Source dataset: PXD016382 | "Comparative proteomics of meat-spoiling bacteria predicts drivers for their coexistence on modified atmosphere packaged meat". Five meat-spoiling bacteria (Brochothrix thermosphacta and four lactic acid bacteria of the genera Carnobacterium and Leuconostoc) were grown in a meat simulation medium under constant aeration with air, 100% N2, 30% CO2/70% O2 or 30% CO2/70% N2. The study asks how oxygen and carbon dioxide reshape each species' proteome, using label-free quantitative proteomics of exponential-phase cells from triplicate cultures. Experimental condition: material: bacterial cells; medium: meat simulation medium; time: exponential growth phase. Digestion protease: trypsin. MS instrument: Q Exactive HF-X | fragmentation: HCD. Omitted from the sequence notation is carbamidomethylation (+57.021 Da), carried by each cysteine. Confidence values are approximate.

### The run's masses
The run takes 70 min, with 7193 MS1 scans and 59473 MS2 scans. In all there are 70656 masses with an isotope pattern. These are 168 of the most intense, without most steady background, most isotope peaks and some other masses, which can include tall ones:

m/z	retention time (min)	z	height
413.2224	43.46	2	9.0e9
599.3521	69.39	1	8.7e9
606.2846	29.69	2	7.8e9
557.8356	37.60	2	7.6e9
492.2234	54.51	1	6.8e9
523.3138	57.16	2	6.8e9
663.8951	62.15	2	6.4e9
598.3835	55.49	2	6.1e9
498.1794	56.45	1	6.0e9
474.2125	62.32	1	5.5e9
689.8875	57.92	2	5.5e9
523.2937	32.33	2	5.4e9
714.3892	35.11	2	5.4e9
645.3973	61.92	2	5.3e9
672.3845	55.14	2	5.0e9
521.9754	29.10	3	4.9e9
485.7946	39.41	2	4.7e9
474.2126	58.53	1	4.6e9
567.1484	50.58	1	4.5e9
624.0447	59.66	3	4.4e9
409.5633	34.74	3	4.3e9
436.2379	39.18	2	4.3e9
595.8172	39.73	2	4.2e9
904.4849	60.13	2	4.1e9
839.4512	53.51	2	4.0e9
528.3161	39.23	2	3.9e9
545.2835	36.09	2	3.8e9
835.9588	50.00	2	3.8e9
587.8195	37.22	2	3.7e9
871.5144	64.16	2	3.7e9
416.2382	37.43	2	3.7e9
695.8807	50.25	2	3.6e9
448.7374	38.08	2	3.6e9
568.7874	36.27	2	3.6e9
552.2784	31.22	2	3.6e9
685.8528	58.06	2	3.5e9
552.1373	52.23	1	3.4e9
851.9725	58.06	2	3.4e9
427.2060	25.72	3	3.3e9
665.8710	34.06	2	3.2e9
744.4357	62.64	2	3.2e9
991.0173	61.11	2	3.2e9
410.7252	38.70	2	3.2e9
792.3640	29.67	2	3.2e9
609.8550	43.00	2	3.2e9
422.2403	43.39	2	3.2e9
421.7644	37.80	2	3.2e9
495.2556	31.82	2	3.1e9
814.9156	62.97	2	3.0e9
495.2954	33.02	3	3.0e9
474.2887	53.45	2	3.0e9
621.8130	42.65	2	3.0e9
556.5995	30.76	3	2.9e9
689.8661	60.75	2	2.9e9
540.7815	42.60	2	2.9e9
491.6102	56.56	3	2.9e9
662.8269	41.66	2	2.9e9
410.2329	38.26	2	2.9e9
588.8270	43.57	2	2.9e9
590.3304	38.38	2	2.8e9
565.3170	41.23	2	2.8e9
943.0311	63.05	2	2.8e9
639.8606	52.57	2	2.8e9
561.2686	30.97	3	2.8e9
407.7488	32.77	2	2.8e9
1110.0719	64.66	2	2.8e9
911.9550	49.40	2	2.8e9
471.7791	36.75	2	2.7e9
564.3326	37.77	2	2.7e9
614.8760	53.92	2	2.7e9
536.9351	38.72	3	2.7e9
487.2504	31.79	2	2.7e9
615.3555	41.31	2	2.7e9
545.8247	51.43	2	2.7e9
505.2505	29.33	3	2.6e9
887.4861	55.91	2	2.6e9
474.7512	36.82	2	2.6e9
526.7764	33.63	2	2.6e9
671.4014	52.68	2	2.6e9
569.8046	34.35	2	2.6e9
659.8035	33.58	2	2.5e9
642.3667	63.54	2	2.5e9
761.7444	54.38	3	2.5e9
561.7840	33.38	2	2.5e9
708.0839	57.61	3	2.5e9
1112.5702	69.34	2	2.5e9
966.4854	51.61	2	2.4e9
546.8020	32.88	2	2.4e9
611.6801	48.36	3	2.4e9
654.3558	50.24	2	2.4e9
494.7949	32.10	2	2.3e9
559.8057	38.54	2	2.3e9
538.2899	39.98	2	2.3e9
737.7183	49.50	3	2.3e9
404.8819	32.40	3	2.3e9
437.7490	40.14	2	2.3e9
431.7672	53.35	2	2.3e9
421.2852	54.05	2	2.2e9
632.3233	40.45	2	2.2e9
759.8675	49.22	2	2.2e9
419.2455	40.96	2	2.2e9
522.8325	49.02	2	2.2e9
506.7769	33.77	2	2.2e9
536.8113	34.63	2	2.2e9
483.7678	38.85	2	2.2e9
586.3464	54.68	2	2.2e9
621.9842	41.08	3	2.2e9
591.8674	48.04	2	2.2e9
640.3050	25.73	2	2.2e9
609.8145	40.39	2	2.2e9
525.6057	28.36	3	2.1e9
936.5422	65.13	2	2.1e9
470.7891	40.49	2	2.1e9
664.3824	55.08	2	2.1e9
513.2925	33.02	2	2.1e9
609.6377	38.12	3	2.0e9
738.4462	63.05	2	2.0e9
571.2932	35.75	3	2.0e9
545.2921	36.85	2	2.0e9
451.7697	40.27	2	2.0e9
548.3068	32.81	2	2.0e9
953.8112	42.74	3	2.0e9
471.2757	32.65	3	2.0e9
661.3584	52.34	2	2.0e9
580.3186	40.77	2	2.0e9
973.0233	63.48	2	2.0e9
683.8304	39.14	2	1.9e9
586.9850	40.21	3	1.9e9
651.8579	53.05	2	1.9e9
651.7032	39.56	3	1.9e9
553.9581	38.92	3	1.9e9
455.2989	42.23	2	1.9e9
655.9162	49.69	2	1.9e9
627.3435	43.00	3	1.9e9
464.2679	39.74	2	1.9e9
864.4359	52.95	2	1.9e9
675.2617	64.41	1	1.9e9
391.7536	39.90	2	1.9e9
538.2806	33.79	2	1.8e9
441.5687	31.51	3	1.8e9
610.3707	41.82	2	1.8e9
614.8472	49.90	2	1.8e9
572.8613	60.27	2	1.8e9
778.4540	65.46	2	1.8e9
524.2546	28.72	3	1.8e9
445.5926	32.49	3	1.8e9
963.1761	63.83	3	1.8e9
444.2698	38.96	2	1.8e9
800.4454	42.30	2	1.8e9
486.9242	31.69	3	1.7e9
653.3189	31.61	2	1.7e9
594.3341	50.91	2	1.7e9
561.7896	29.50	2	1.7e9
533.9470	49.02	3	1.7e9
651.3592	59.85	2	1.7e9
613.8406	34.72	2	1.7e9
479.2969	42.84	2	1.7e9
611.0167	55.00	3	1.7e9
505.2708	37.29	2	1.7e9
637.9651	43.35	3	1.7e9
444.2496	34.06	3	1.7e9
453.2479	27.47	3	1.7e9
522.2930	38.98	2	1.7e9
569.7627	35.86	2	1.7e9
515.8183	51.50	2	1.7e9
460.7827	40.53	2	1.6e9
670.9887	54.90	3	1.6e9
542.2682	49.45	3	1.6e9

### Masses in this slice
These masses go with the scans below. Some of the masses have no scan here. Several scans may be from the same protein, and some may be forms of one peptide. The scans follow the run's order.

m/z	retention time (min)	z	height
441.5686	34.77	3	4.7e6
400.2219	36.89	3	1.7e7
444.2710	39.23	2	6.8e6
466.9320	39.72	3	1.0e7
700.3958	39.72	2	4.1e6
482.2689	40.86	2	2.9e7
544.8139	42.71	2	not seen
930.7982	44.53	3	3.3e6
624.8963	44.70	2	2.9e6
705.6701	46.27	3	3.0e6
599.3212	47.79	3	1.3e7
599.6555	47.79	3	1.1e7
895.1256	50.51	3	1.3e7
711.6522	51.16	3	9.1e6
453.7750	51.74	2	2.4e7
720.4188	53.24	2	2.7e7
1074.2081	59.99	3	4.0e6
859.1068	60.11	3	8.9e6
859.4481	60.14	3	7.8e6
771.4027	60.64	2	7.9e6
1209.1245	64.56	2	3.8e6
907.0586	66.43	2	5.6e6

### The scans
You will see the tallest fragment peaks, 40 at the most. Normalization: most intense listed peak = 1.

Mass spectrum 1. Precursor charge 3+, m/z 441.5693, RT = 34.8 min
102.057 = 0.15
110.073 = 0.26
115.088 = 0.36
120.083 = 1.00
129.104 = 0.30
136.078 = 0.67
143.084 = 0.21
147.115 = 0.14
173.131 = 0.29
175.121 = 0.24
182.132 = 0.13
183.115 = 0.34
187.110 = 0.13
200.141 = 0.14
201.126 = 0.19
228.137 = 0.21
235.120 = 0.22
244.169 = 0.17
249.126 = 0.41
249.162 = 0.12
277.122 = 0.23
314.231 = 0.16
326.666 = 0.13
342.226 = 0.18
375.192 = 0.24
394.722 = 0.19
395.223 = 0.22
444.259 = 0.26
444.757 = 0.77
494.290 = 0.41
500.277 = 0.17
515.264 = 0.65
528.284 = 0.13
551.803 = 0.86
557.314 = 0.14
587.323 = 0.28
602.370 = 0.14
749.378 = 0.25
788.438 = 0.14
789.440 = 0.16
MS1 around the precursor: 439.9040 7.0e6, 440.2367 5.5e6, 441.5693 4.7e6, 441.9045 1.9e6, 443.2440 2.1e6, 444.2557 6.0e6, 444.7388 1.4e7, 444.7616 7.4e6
Proposed peptide: no peptide assigned

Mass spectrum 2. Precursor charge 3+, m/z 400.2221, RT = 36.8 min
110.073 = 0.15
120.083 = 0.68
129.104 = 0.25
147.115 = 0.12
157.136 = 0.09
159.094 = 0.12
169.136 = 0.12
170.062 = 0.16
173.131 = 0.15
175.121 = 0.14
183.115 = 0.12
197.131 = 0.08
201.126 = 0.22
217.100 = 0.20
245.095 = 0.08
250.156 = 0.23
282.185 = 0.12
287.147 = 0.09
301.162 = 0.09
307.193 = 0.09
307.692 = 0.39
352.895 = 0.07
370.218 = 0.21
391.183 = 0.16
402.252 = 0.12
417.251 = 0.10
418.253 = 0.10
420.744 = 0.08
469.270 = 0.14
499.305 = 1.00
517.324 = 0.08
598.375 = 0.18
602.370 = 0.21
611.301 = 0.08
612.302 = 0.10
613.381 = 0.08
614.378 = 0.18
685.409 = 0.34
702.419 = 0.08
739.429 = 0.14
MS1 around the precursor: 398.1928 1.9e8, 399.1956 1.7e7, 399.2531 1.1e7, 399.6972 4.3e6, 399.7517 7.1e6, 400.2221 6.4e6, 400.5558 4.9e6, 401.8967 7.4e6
Proposed peptide: FNPTHSINIR - 99%
Annotated peaks:
* 120.083 = imm(F)
* 370.218 = y6++
* 602.370 = y5
* 110.073 = imm(H)
* 739.429 = y6
* 175.121 = y1
* 469.270 = y8++
* 402.252 = y3
* 245.095 = b2-NH3
* 420.744 = y7++

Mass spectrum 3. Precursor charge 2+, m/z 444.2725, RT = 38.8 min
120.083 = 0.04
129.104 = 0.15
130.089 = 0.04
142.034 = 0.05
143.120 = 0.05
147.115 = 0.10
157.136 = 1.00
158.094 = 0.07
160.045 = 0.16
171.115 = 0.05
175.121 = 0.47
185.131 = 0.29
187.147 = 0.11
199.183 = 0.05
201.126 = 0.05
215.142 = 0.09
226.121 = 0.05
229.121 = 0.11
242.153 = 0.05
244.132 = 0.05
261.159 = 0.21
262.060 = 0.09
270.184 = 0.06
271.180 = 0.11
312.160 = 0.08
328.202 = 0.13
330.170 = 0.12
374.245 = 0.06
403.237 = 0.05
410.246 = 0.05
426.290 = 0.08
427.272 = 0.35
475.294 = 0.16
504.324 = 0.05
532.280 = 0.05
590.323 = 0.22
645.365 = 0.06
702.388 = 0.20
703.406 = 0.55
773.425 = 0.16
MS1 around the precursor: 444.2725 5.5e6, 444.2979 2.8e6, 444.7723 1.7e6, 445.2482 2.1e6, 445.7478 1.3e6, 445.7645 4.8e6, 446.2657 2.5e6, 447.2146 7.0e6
Proposed peptide: AIIDTLNK - 90%
Annotated peaks:
* 157.136 = a2
* 703.406 = y6
* 185.131 = b2
* 590.323 = y5
* 261.159 = y2
* 475.294 = y4
* 129.104 = y1-H2O
* 330.170 = internal-IDT
* 187.147 = internal-TL-CO
* 229.121 = internal-ID
* 147.115 = y1
* 215.142 = internal-TL
* 312.160 = internal-IDT-H2O
* 374.245 = y3
* 201.126 = internal-ID-CO
* 244.132 = y2-NH3
* 130.089 = y1-NH3

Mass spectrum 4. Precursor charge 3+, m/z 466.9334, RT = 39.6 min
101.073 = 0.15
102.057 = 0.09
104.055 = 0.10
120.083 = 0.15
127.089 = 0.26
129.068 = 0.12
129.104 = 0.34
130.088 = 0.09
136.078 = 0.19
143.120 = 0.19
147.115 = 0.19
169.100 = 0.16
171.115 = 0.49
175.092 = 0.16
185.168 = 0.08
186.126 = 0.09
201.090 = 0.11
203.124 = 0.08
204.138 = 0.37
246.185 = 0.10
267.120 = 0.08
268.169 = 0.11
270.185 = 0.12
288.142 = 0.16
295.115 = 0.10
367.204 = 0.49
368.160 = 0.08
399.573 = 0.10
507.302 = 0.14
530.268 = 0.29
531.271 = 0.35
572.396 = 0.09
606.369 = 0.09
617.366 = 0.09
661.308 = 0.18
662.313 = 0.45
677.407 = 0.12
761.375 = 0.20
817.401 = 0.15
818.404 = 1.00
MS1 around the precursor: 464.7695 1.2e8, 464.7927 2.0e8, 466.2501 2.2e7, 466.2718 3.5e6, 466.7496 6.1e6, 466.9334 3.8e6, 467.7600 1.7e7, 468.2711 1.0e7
Proposed peptide: AMPAVLSEKPEVK - 60%
Annotated peaks:
* 147.115 = y1
* 175.092 = a2
* 104.055 = imm(M)
* 246.185 = y2
* 130.088 = y1-NH3

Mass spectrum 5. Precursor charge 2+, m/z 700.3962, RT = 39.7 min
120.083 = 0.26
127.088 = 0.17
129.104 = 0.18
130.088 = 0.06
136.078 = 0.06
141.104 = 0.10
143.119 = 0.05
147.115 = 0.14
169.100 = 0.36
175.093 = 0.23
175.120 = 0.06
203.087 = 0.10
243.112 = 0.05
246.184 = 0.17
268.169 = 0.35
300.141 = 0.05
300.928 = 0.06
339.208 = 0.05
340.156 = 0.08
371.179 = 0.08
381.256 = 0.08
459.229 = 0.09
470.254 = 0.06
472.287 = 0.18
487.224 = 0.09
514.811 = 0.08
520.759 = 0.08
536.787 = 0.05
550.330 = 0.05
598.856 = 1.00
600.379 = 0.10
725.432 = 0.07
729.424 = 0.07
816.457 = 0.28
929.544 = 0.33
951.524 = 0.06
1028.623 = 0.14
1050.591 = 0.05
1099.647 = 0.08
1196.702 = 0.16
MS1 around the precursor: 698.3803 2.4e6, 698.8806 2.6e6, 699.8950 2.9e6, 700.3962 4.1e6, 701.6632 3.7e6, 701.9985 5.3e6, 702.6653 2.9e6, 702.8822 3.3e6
Proposed peptide: AMPAVLSEKPEVK with an M+1 precursor - 99%
Annotated peaks:
* 598.856 = y11++
* 169.100 = internal-PA
* 268.169 = internal-PAV
* 929.544 = y8
* 816.457 = y7
* 175.093 = a2
* 472.287 = y4
* 129.104 = y1-H2O
* 246.184 = y2
* 1196.702 = y11
* 147.115 = y1
* 600.379 = y5
* 141.104 = internal-PA-CO
* 203.087 = b2
* 381.256 = internal-PAVL
* 514.811 = y9++
* 1099.647 = y10
* 371.179 = b4
* 729.424 = y6
* 470.254 = b5
* 130.088 = y1-NH3
* 300.141 = b3
* 550.330 = y10++

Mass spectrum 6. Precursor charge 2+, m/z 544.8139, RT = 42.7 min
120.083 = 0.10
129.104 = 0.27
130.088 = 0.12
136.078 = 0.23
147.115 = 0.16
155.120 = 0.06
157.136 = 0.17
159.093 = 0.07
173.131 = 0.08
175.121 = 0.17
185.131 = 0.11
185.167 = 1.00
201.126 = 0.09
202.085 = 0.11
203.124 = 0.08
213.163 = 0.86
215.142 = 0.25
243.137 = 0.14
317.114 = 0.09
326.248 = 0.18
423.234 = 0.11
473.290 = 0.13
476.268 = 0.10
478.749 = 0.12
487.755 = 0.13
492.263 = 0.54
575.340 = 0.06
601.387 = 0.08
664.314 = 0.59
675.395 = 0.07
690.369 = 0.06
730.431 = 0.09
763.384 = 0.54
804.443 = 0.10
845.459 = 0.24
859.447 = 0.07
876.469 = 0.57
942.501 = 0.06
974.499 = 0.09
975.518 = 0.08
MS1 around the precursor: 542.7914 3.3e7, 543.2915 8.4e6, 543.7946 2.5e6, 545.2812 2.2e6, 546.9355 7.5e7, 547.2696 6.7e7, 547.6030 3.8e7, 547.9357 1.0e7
Proposed peptide: LVIVGDGPYR - 99%
Annotated peaks:
* 185.167 = a2
* 213.163 = b2
* 664.314 = y6
* 876.469 = y8
* 763.384 = y7
* 492.263 = y4
* 136.078 = imm(Y)
* 326.248 = b3
* 175.121 = y1
* 859.447 = y8-NH3

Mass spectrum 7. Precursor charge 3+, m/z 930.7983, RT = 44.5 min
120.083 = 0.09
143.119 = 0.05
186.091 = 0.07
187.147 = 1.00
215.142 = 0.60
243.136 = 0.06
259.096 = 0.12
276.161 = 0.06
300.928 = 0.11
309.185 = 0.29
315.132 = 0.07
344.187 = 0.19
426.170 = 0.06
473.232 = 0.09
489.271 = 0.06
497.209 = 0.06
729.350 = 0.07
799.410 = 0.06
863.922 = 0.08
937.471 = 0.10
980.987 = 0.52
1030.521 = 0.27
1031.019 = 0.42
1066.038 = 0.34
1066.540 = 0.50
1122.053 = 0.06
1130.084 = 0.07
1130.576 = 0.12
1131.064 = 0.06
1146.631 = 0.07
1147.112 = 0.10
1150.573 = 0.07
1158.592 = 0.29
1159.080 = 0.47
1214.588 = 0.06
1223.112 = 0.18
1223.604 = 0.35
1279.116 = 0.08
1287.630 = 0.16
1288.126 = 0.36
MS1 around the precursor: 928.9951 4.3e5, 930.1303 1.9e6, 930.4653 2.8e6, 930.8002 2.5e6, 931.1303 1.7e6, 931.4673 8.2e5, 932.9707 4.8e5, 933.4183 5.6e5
Proposed peptide: unassigned

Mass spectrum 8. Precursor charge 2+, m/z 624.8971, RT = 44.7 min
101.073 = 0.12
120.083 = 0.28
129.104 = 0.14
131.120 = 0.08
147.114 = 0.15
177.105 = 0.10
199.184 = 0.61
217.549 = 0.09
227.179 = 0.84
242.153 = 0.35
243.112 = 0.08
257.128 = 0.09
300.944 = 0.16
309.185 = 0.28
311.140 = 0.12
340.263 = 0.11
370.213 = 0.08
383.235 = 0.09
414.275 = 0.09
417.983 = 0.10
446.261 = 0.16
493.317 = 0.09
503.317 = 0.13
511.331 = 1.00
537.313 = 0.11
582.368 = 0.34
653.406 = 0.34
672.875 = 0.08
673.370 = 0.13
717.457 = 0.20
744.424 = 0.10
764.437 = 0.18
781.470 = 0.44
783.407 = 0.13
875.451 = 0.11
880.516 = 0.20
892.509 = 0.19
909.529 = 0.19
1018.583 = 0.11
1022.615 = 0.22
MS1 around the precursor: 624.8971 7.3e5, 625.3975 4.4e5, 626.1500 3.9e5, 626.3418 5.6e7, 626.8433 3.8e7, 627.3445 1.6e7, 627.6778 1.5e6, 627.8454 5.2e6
Proposed peptide: ILLQQAAPPGIK - 99%
Annotated peaks:
* 511.331 = y5
* 227.179 = b2
* 199.184 = a2
* 781.470 = y8
* 242.153 = internal-LQ
* 582.368 = y6
* 653.406 = y7
* 1022.615 = y10
* 909.529 = y9
* 892.509 = y9-NH3
* 764.437 = y8-NH3
* 147.114 = y1
* 129.104 = y1-H2O
* 101.073 = imm(Q)
* 340.263 = b3
* 257.128 = internal-QQ
* 414.275 = y4
* 370.213 = internal-LQQ

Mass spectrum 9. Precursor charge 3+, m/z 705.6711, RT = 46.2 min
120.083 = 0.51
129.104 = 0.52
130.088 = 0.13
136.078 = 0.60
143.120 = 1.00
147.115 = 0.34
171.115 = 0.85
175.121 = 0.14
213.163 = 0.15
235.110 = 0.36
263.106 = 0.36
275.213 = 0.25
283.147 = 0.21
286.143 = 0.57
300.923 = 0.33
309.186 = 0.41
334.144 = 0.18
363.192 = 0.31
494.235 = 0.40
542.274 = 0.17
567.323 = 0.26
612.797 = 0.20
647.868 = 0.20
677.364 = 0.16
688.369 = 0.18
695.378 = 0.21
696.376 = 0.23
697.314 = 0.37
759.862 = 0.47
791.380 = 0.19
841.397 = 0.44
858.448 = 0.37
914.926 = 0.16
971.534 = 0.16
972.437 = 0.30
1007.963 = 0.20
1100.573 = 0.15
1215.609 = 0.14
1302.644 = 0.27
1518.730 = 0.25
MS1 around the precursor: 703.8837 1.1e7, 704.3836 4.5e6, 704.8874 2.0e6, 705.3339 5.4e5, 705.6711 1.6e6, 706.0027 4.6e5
Proposed peptide: VADFYSESDELYQYEKK with an M+1 precursor - 99%
Annotated peaks:
* 143.120 = a2
* 171.115 = b2
* 136.078 = imm(Y)
* 286.143 = b3
* 129.104 = y1-H2O
* 120.083 = imm(F)
* 759.862 = y12++
* 841.397 = y13++
* 858.448 = y6
* 235.110 = internal-DF-CO
* 263.106 = internal-DF
* 147.115 = y1
* 972.437 = y15++
* 1302.644 = y10
* 567.323 = y4
* 275.213 = y2
* 1518.730 = y12
* 696.376 = y5 iso1
* 695.378 = y5
* 1007.963 = y16++
* 334.144 = internal-ADF
* 542.274 = y8-NH3++
* 971.534 = y7
* 677.364 = y5-H2O
* 914.926 = y14++
* 1100.573 = y8
* 1215.609 = y9
* 130.088 = y1-NH3

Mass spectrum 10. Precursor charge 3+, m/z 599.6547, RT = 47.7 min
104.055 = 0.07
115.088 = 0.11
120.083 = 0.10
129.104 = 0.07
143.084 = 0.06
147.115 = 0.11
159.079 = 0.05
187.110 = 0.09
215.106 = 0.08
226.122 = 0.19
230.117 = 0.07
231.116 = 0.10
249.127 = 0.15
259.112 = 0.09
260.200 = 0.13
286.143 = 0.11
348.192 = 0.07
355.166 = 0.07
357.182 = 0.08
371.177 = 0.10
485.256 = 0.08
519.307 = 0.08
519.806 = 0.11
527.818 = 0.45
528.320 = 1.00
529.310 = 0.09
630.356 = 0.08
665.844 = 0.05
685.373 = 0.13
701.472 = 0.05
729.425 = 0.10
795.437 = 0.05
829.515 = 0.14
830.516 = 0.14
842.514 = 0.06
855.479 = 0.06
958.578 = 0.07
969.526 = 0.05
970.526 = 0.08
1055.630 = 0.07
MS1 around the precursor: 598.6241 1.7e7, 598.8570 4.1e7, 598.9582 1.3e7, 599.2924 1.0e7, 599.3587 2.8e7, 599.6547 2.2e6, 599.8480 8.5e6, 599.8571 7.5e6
Proposed peptide: SGQFGLVFQKDEELAK with an M+1 precursor - 40%
Annotated peaks:
* 147.115 = y1
* 120.083 = imm(F)

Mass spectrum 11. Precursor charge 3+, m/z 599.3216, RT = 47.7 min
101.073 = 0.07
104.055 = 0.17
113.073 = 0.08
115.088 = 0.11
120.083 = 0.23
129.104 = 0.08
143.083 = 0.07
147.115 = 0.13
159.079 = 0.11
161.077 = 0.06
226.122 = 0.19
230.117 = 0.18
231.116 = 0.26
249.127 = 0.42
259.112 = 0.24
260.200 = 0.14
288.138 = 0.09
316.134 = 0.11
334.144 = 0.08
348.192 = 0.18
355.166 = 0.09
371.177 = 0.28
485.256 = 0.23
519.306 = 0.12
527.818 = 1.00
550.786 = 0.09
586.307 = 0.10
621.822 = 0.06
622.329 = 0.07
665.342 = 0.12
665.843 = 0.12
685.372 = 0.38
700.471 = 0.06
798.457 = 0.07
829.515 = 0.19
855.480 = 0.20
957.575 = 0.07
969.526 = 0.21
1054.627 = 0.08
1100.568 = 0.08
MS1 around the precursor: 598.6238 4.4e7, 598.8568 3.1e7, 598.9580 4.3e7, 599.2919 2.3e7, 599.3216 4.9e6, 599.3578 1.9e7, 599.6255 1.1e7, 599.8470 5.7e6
Proposed peptide: SGQFGLVFQKDEELAK - 50%
Annotated peaks:
* 120.083 = imm(F)
* 147.115 = y1

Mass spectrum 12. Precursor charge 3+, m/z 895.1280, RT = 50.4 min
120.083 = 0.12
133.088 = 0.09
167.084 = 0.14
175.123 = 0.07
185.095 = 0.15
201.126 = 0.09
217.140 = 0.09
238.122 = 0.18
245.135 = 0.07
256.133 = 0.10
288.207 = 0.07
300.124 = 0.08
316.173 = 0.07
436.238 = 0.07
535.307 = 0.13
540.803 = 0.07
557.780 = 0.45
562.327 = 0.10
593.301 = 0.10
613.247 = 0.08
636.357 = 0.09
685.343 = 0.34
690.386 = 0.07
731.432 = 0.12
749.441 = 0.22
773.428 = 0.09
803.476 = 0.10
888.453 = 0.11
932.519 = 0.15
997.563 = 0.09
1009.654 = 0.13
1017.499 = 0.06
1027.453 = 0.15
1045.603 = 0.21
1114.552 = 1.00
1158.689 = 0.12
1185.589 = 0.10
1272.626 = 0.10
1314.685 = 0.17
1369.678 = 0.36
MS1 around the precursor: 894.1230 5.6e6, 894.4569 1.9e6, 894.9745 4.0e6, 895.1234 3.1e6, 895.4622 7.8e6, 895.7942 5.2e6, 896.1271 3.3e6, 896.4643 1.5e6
Proposed peptide: LGHQVTIFTTTDPSAPEDEENIIR - 99%
Annotated peaks:
* 1114.552 = y9
* 557.780 = y9++
* 1369.678 = y12
* 685.343 = y12++
* 749.441 = b7
* 238.122 = internal-PSA-H2O
* 1314.685 = b12
* 185.095 = internal-PS
* 167.084 = internal-PS-H2O
* 535.307 = b5
* 120.083 = imm(F)
* 731.432 = b7-H2O
* 888.453 = y7
* 256.133 = internal-PSA
* 1272.626 = y11
* 1185.589 = y10
* 593.301 = y10++
* 636.357 = b6
* 201.126 = internal-VT
* 997.563 = b9
* 773.428 = y6
* 300.124 = internal-DPS
* 175.123 = y1
* 540.803 = b10-H2O++
* 436.238 = b4
* 288.207 = y2
* 1017.499 = y8
Probable second peptide in the scan: EMQNQLLELQSTVQK (2+), giving y5 562.327, y6 690.386, y7 803.476, y8 932.519, y9 1045.603, y10 1158.689

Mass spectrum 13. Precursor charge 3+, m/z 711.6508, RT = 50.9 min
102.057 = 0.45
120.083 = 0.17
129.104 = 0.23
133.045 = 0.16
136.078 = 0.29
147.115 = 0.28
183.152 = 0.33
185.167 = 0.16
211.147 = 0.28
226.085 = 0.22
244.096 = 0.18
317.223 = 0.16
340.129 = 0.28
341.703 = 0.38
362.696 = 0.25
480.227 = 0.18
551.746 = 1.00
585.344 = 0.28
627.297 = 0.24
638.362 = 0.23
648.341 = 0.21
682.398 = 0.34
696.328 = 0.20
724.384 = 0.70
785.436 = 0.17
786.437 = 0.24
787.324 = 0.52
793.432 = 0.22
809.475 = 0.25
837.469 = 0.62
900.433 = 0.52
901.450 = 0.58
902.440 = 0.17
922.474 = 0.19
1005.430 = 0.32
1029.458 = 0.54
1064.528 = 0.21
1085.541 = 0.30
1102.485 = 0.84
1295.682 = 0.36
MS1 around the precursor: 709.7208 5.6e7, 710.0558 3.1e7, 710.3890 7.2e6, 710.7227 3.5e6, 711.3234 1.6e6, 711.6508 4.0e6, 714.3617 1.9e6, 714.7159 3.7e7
Proposed peptide: unassigned

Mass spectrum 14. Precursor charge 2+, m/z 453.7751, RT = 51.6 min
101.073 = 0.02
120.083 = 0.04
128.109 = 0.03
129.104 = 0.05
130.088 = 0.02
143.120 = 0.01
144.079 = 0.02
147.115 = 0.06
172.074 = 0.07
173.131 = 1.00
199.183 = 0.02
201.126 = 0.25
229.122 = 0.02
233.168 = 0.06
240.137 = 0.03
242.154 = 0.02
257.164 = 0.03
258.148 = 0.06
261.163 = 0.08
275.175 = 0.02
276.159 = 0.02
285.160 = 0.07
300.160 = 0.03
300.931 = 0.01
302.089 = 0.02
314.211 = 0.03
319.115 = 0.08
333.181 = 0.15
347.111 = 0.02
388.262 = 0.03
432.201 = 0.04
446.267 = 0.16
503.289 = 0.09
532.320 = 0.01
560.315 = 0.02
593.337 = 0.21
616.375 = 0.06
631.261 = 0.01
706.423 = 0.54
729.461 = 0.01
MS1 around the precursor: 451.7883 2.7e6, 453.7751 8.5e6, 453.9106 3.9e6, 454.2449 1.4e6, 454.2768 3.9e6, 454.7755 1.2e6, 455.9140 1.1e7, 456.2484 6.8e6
Proposed peptide: SILFLGEK - 99%
Annotated peaks:
* 173.131 = a2
* 706.423 = y6
* 201.126 = b2
* 593.337 = y5
* 446.267 = y4
* 333.181 = y3
* 261.163 = internal-LF
* 147.115 = y1
* 233.168 = internal-LF-CO
* 258.148 = y2-H2O
* 129.104 = y1-H2O
* 120.083 = imm(F)
* 314.211 = b3
* 300.160 = internal-LGE
* 130.088 = y1-NH3
* 276.159 = y2

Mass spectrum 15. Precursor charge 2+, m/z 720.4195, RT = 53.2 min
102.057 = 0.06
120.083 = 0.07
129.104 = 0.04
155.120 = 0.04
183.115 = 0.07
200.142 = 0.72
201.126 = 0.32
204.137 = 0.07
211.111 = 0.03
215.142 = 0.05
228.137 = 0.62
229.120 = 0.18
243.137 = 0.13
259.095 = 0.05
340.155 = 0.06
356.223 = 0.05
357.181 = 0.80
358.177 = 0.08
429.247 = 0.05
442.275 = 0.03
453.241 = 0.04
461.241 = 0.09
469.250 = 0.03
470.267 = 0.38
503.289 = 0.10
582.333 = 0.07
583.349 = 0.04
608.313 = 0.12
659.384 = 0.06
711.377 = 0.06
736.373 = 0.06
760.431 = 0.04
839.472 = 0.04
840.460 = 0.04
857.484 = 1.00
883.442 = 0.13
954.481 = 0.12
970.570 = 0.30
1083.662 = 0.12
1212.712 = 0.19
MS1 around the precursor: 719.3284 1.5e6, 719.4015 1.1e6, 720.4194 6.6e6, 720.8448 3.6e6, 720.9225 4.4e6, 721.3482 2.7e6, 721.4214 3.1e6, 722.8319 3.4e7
Proposed peptide: NIEIIPTGVNLEK - 99%
Annotated peaks:
* 857.484 = y8
* 357.181 = b3
* 200.142 = a2
* 228.137 = b2
* 470.267 = b4
* 970.570 = y9
* 243.137 = internal-IE
* 1083.662 = y10
* 503.289 = y4
* 582.333 = internal-PTGVNL
* 340.155 = b3-NH3
* 659.384 = y6
* 102.057 = imm(E)
* 356.223 = internal-IEI
* 429.247 = y8++
* 215.142 = internal-IE-CO
* 840.460 = y8-NH3
* 839.472 = y8-H2O
* 583.349 = b5
* 453.241 = b4-NH3
* 760.431 = y7
* 129.104 = y1-H2O
* 469.250 = internal-PTGVN
* 442.275 = a4
* 211.111 = b2-NH3
Probable second peptide in the scan: DLEEAFQFGAEGK (2+), giving y2 204.137, b2 229.120, y5 461.241, y6 608.313, y7 736.373, y8 883.442, y9 954.481

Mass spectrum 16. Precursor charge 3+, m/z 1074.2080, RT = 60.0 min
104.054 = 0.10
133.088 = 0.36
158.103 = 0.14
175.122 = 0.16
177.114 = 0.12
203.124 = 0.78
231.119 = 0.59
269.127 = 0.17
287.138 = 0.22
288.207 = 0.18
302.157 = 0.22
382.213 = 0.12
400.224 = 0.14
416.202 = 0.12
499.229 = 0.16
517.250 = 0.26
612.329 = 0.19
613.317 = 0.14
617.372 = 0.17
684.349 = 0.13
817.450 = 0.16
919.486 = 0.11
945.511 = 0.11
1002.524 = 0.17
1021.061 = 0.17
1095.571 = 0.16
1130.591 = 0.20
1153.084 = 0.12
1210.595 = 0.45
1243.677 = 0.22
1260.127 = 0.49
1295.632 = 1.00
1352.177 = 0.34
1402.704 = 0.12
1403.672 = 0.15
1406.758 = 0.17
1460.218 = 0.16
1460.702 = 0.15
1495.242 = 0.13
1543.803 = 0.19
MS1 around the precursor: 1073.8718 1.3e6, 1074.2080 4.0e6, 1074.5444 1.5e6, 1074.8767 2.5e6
Proposed peptide: MVANTIAVDDADLEAFHYLNAQGTELEIR with an M+1 precursor - 99%
Annotated peaks:
* 1295.632 = y23++
* 203.124 = a2
* 231.119 = b2
* 1260.127 = y22++
* 1210.595 = y21++
* 1352.177 = y24++
* 517.250 = b5
* 1243.677 = y11
* 287.138 = internal-ANT
* 302.157 = b3
* 1130.591 = y10
* 1543.803 = y13
* 612.329 = b6-H2O
* 288.207 = y2
* 269.127 = internal-ANT-H2O
* 1406.758 = y12
* 1002.524 = y17++
* 817.450 = y7
* 1095.571 = y19++
* 175.122 = y1
* 613.317 = b6-NH3
* 400.224 = y3-NH3
* 1495.242 = y27++
* 684.349 = b7-NH3
* 416.202 = b4
* 1153.084 = y20++
* 1402.704 = y25++
* 945.511 = y8
* 104.054 = imm(M)

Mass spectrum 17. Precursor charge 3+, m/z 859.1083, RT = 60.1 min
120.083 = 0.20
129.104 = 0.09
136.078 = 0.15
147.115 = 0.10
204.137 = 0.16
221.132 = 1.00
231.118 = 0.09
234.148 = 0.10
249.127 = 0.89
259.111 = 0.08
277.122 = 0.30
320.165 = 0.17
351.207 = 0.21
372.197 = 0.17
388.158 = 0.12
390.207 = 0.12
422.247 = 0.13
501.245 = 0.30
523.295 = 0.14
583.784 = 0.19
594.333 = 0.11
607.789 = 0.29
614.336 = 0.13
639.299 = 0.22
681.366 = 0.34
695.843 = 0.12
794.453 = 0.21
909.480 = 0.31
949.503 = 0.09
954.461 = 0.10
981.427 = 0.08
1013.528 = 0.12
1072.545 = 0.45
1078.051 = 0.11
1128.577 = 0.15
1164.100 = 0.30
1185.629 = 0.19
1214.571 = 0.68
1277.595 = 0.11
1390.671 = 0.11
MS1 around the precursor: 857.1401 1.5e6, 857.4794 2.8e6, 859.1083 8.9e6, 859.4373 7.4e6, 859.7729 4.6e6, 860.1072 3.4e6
Proposed peptide: TFATEQAERDQLLYDISATAFGK - 99%
Annotated peaks:
* 221.132 = a2
* 249.127 = b2
* 1072.545 = y10
* 681.366 = y7
* 909.480 = y9
* 1164.100 = y21++
* 639.299 = b11++
* 351.207 = y3
* 794.453 = y8
* 120.083 = imm(F)
* 1185.629 = y11
* 320.165 = b3
* 204.137 = y2
* 1128.577 = y20++
* 136.078 = imm(Y)
* 523.295 = y5
* 422.247 = y4
* 1013.528 = y18++
* 695.843 = b12++
* 594.333 = y6
* 1390.671 = b12
* 1078.051 = y19++
* 1277.595 = b11
* 147.115 = y1
* 949.503 = y17++
* 231.118 = b2-H2O
* 129.104 = y1-H2O

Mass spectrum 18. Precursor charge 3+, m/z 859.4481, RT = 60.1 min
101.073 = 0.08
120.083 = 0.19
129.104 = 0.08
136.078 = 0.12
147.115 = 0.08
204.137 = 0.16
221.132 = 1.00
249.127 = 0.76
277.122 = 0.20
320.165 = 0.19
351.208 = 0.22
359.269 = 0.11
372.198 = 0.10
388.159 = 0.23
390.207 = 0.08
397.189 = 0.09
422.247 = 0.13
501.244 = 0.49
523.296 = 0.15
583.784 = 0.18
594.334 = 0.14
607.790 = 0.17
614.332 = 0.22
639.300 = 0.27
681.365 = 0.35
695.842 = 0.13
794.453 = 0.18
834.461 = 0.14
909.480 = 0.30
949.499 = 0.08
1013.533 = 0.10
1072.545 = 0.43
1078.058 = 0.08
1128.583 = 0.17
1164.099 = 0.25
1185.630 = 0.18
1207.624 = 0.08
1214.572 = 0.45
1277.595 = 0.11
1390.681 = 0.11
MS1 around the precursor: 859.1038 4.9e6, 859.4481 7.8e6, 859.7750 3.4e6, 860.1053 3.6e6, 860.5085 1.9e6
Proposed peptide: TFATEQAERDQLLYDISATAFGK with an M+1 precursor - 90%
Annotated peaks:
* 221.132 = a2
* 249.127 = b2
* 1072.545 = y10
* 681.365 = y7
* 909.480 = y9
* 639.300 = b11++
* 1164.099 = y21++
* 351.208 = y3
* 120.083 = imm(F)
* 320.165 = b3
* 1185.630 = y11
* 794.453 = y8
* 1128.583 = y20++
* 204.137 = y2
* 523.296 = y5
* 594.334 = y6
* 422.247 = y4
* 695.842 = b12++
* 136.078 = imm(Y)
* 1277.595 = b11
* 1390.681 = b12
* 1013.533 = y18++
* 1078.058 = y19++
* 129.104 = y1-H2O
* 949.499 = y17++
* 147.115 = y1
* 101.073 = imm(Q)

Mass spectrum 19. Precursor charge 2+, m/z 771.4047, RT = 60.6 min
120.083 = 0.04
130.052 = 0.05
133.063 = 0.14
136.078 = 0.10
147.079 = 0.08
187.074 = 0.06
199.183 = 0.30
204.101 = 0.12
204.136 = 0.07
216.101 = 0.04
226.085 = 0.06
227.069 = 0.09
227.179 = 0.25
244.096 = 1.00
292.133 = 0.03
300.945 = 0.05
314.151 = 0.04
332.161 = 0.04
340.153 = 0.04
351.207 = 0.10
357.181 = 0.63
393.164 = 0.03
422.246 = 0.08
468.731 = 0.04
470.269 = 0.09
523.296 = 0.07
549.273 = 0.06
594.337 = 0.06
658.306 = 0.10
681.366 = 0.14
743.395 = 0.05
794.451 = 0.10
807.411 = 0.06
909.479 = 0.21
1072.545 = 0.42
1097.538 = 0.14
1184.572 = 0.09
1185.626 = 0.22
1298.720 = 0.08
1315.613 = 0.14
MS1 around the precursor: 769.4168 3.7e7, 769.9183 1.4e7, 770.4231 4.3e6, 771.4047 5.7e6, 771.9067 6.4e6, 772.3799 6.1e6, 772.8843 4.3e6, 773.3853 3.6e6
Relative to scan 17, the neutral mass is about 1033.51 Da lighter. The peaks in common include that scan's y4, y5, y6, y7, y8, y9, y10 and y11.
Proposed peptide: DQLLYDISATAFGK - 99%
Annotated peaks:
* 244.096 = b2
* 357.181 = b3
* 1072.545 = y10
* 199.183 = internal-LL-CO
* 227.179 = internal-LL
* 1185.626 = y11
* 909.479 = y9
* 681.366 = y7
* 351.207 = y3
* 794.451 = y8
* 136.078 = imm(Y)
* 470.269 = b4
* 227.069 = b2-NH3
* 1298.720 = y12
* 422.246 = y4
* 523.296 = y5
* 204.136 = y2
* 594.337 = y6
* 226.085 = b2-H2O
* 340.153 = b3-NH3
* 120.083 = imm(F)
* 216.101 = a2

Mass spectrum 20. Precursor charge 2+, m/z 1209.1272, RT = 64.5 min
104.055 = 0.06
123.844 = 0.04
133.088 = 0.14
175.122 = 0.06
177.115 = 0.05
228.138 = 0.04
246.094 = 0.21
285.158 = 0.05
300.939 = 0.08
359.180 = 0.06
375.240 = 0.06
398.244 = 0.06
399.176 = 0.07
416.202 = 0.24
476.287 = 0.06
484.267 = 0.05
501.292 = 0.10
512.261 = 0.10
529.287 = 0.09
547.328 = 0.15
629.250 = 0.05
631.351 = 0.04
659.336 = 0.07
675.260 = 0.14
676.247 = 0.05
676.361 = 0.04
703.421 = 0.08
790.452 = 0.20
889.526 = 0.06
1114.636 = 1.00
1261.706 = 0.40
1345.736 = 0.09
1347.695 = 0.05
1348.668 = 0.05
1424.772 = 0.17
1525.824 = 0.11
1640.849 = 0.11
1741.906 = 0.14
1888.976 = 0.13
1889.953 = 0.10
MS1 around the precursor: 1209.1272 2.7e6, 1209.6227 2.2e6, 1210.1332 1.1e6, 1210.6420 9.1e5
Proposed peptide: MNIGIFTDTYFPQVSGVATSIR - 98%
Annotated peaks:
* 1114.636 = y11
* 1261.706 = y12
* 416.202 = b4
* 246.094 = b2
* 790.452 = y8
* 1424.772 = y13
* 547.328 = y5
* 1741.906 = y16
* 1888.976 = y17
* 1640.849 = y15
* 1525.824 = y14
* 501.292 = a5
* 512.261 = b5-NH3
* 529.287 = b5
* 703.421 = y7
* 399.176 = b4-NH3
* 659.336 = b6-NH3
* 398.244 = internal-NIGI
* 359.180 = b3
* 889.526 = y9
* 175.122 = y1
* 375.240 = y3
* 104.055 = imm(M)
* 476.287 = y4
* 285.158 = internal-NIG
* 631.351 = y12++
* 676.361 = b6
* 228.138 = internal-NI

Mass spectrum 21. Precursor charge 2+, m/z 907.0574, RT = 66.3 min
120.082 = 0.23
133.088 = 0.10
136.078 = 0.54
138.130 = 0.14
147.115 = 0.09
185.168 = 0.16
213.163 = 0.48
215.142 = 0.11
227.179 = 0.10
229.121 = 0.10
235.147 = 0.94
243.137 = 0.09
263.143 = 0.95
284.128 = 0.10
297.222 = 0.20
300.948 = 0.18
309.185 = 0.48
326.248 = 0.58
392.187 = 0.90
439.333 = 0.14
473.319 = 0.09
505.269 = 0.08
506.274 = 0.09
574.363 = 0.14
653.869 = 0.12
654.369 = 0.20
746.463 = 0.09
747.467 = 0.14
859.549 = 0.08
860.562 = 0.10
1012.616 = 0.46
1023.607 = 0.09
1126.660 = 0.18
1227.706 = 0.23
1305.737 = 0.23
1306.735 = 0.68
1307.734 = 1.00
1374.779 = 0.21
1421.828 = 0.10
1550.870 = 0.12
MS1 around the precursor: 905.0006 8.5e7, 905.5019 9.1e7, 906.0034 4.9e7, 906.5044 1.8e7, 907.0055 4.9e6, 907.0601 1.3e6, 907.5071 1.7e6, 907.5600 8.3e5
Proposed peptide: VILLFTNPIEVSQIVK - 99%
Annotated peaks:
* 326.248 = b3
* 213.163 = b2
* 1012.616 = y9
* 120.082 = imm(F)
* 1227.706 = y11
* 1374.779 = y12
* 1126.660 = y10
* 185.168 = a2
* 574.363 = y5
* 439.333 = b4
* 147.115 = y1

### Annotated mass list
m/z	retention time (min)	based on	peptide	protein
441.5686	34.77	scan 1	unknown	-
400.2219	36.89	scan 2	FNPTHSINIR	1,2-diacylglycerol 3-glucosyltransferase (A0A7Z8CY99)
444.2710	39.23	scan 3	AIIDTLNK	1,2-diacylglycerol 3-glucosyltransferase (A0A7Z8CY99)
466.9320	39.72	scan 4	AMPAVLSEKPEVK (uncertain)	1,2-diacylglycerol 3-glucosyltransferase (A0A7Z8CY99), if the peptide is right
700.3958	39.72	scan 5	AMPAVLSEKPEVK with an M+1 precursor	1,2-diacylglycerol 3-glucosyltransferase (A0A7Z8CY99)
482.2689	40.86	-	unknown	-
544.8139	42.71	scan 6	LVIVGDGPYR	1,2-diacylglycerol 3-glucosyltransferase (A0A7Z8CY99)
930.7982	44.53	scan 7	unknown	-
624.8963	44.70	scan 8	ILLQQAAPPGIK	PTS fructose transporter subunit IIB (A0A7Z8G545)
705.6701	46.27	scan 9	VADFYSESDELYQYEKK with an M+1 precursor	1,2-diacylglycerol 3-glucosyltransferase (A0A7Z8CY99)
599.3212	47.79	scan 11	SGQFGLVFQKDEELAK (only a guess)	1,2-diacylglycerol 3-glucosyltransferase (A0A7Z8CY99), if the peptide is right
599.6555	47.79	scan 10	SGQFGLVFQKDEELAK with an M+1 precursor (only a guess)	1,2-diacylglycerol 3-glucosyltransferase (A0A7Z8CY99), if the peptide is right
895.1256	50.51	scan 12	LGHQVTIFTTTDPSAPEDEENIIR	1,2-diacylglycerol 3-glucosyltransferase (A0A7Z8CY99)
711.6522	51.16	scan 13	unknown	-
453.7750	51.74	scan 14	SILFLGEK	1,2-diacylglycerol 3-glucosyltransferase (A0A7Z8CY99)
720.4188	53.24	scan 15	NIEIIPTGVNLEK	1,2-diacylglycerol 3-glucosyltransferase (A0A7Z8CY99)
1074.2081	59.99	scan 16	MVANTIAVDDADLEAFHYLNAQGTELEIR with an M+1 precursor	PTS fructose transporter subunit IIB (A0A7Z8G545)
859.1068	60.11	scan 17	TFATEQAERDQLLYDISATAFGK	1,2-diacylglycerol 3-glucosyltransferase (A0A7Z8CY99)
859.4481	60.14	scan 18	TFATEQAERDQLLYDISATAFGK with an M+1 precursor	1,2-diacylglycerol 3-glucosyltransferase (A0A7Z8CY99)
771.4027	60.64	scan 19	DQLLYDISATAFGK	1,2-diacylglycerol 3-glucosyltransferase (A0A7Z8CY99)
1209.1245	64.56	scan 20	MNIGIFTDTYFPQVSGVATSIR	1,2-diacylglycerol 3-glucosyltransferase (A0A7Z8CY99)
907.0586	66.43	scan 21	VILLFTNPIEVSQIVK	PTS fructose transporter subunit IIB (A0A7Z8G545)

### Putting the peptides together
- Scans 2, 3, 5, 6, 9, 12, 14, 15, 17, 18, 19 and 20: 11 peptides of 1,2-diacylglycerol 3-glucosyltransferase (CKN69_08015, A0A7Z8CY99). These scans cover residues 1-22, 31-54, 170-192, 222-244, 259-266, 334-364 and 366-382 of its 389 residues. Scans 4, 10 and 11 may belong here too.
- Scans 8, 16 and 21: 3 peptides of PTS fructose transporter subunit IIB (CKN69_02925, A0A7Z8G545). These scans cover residues 47-58, 81-96 and 117-145 of its 164 residues.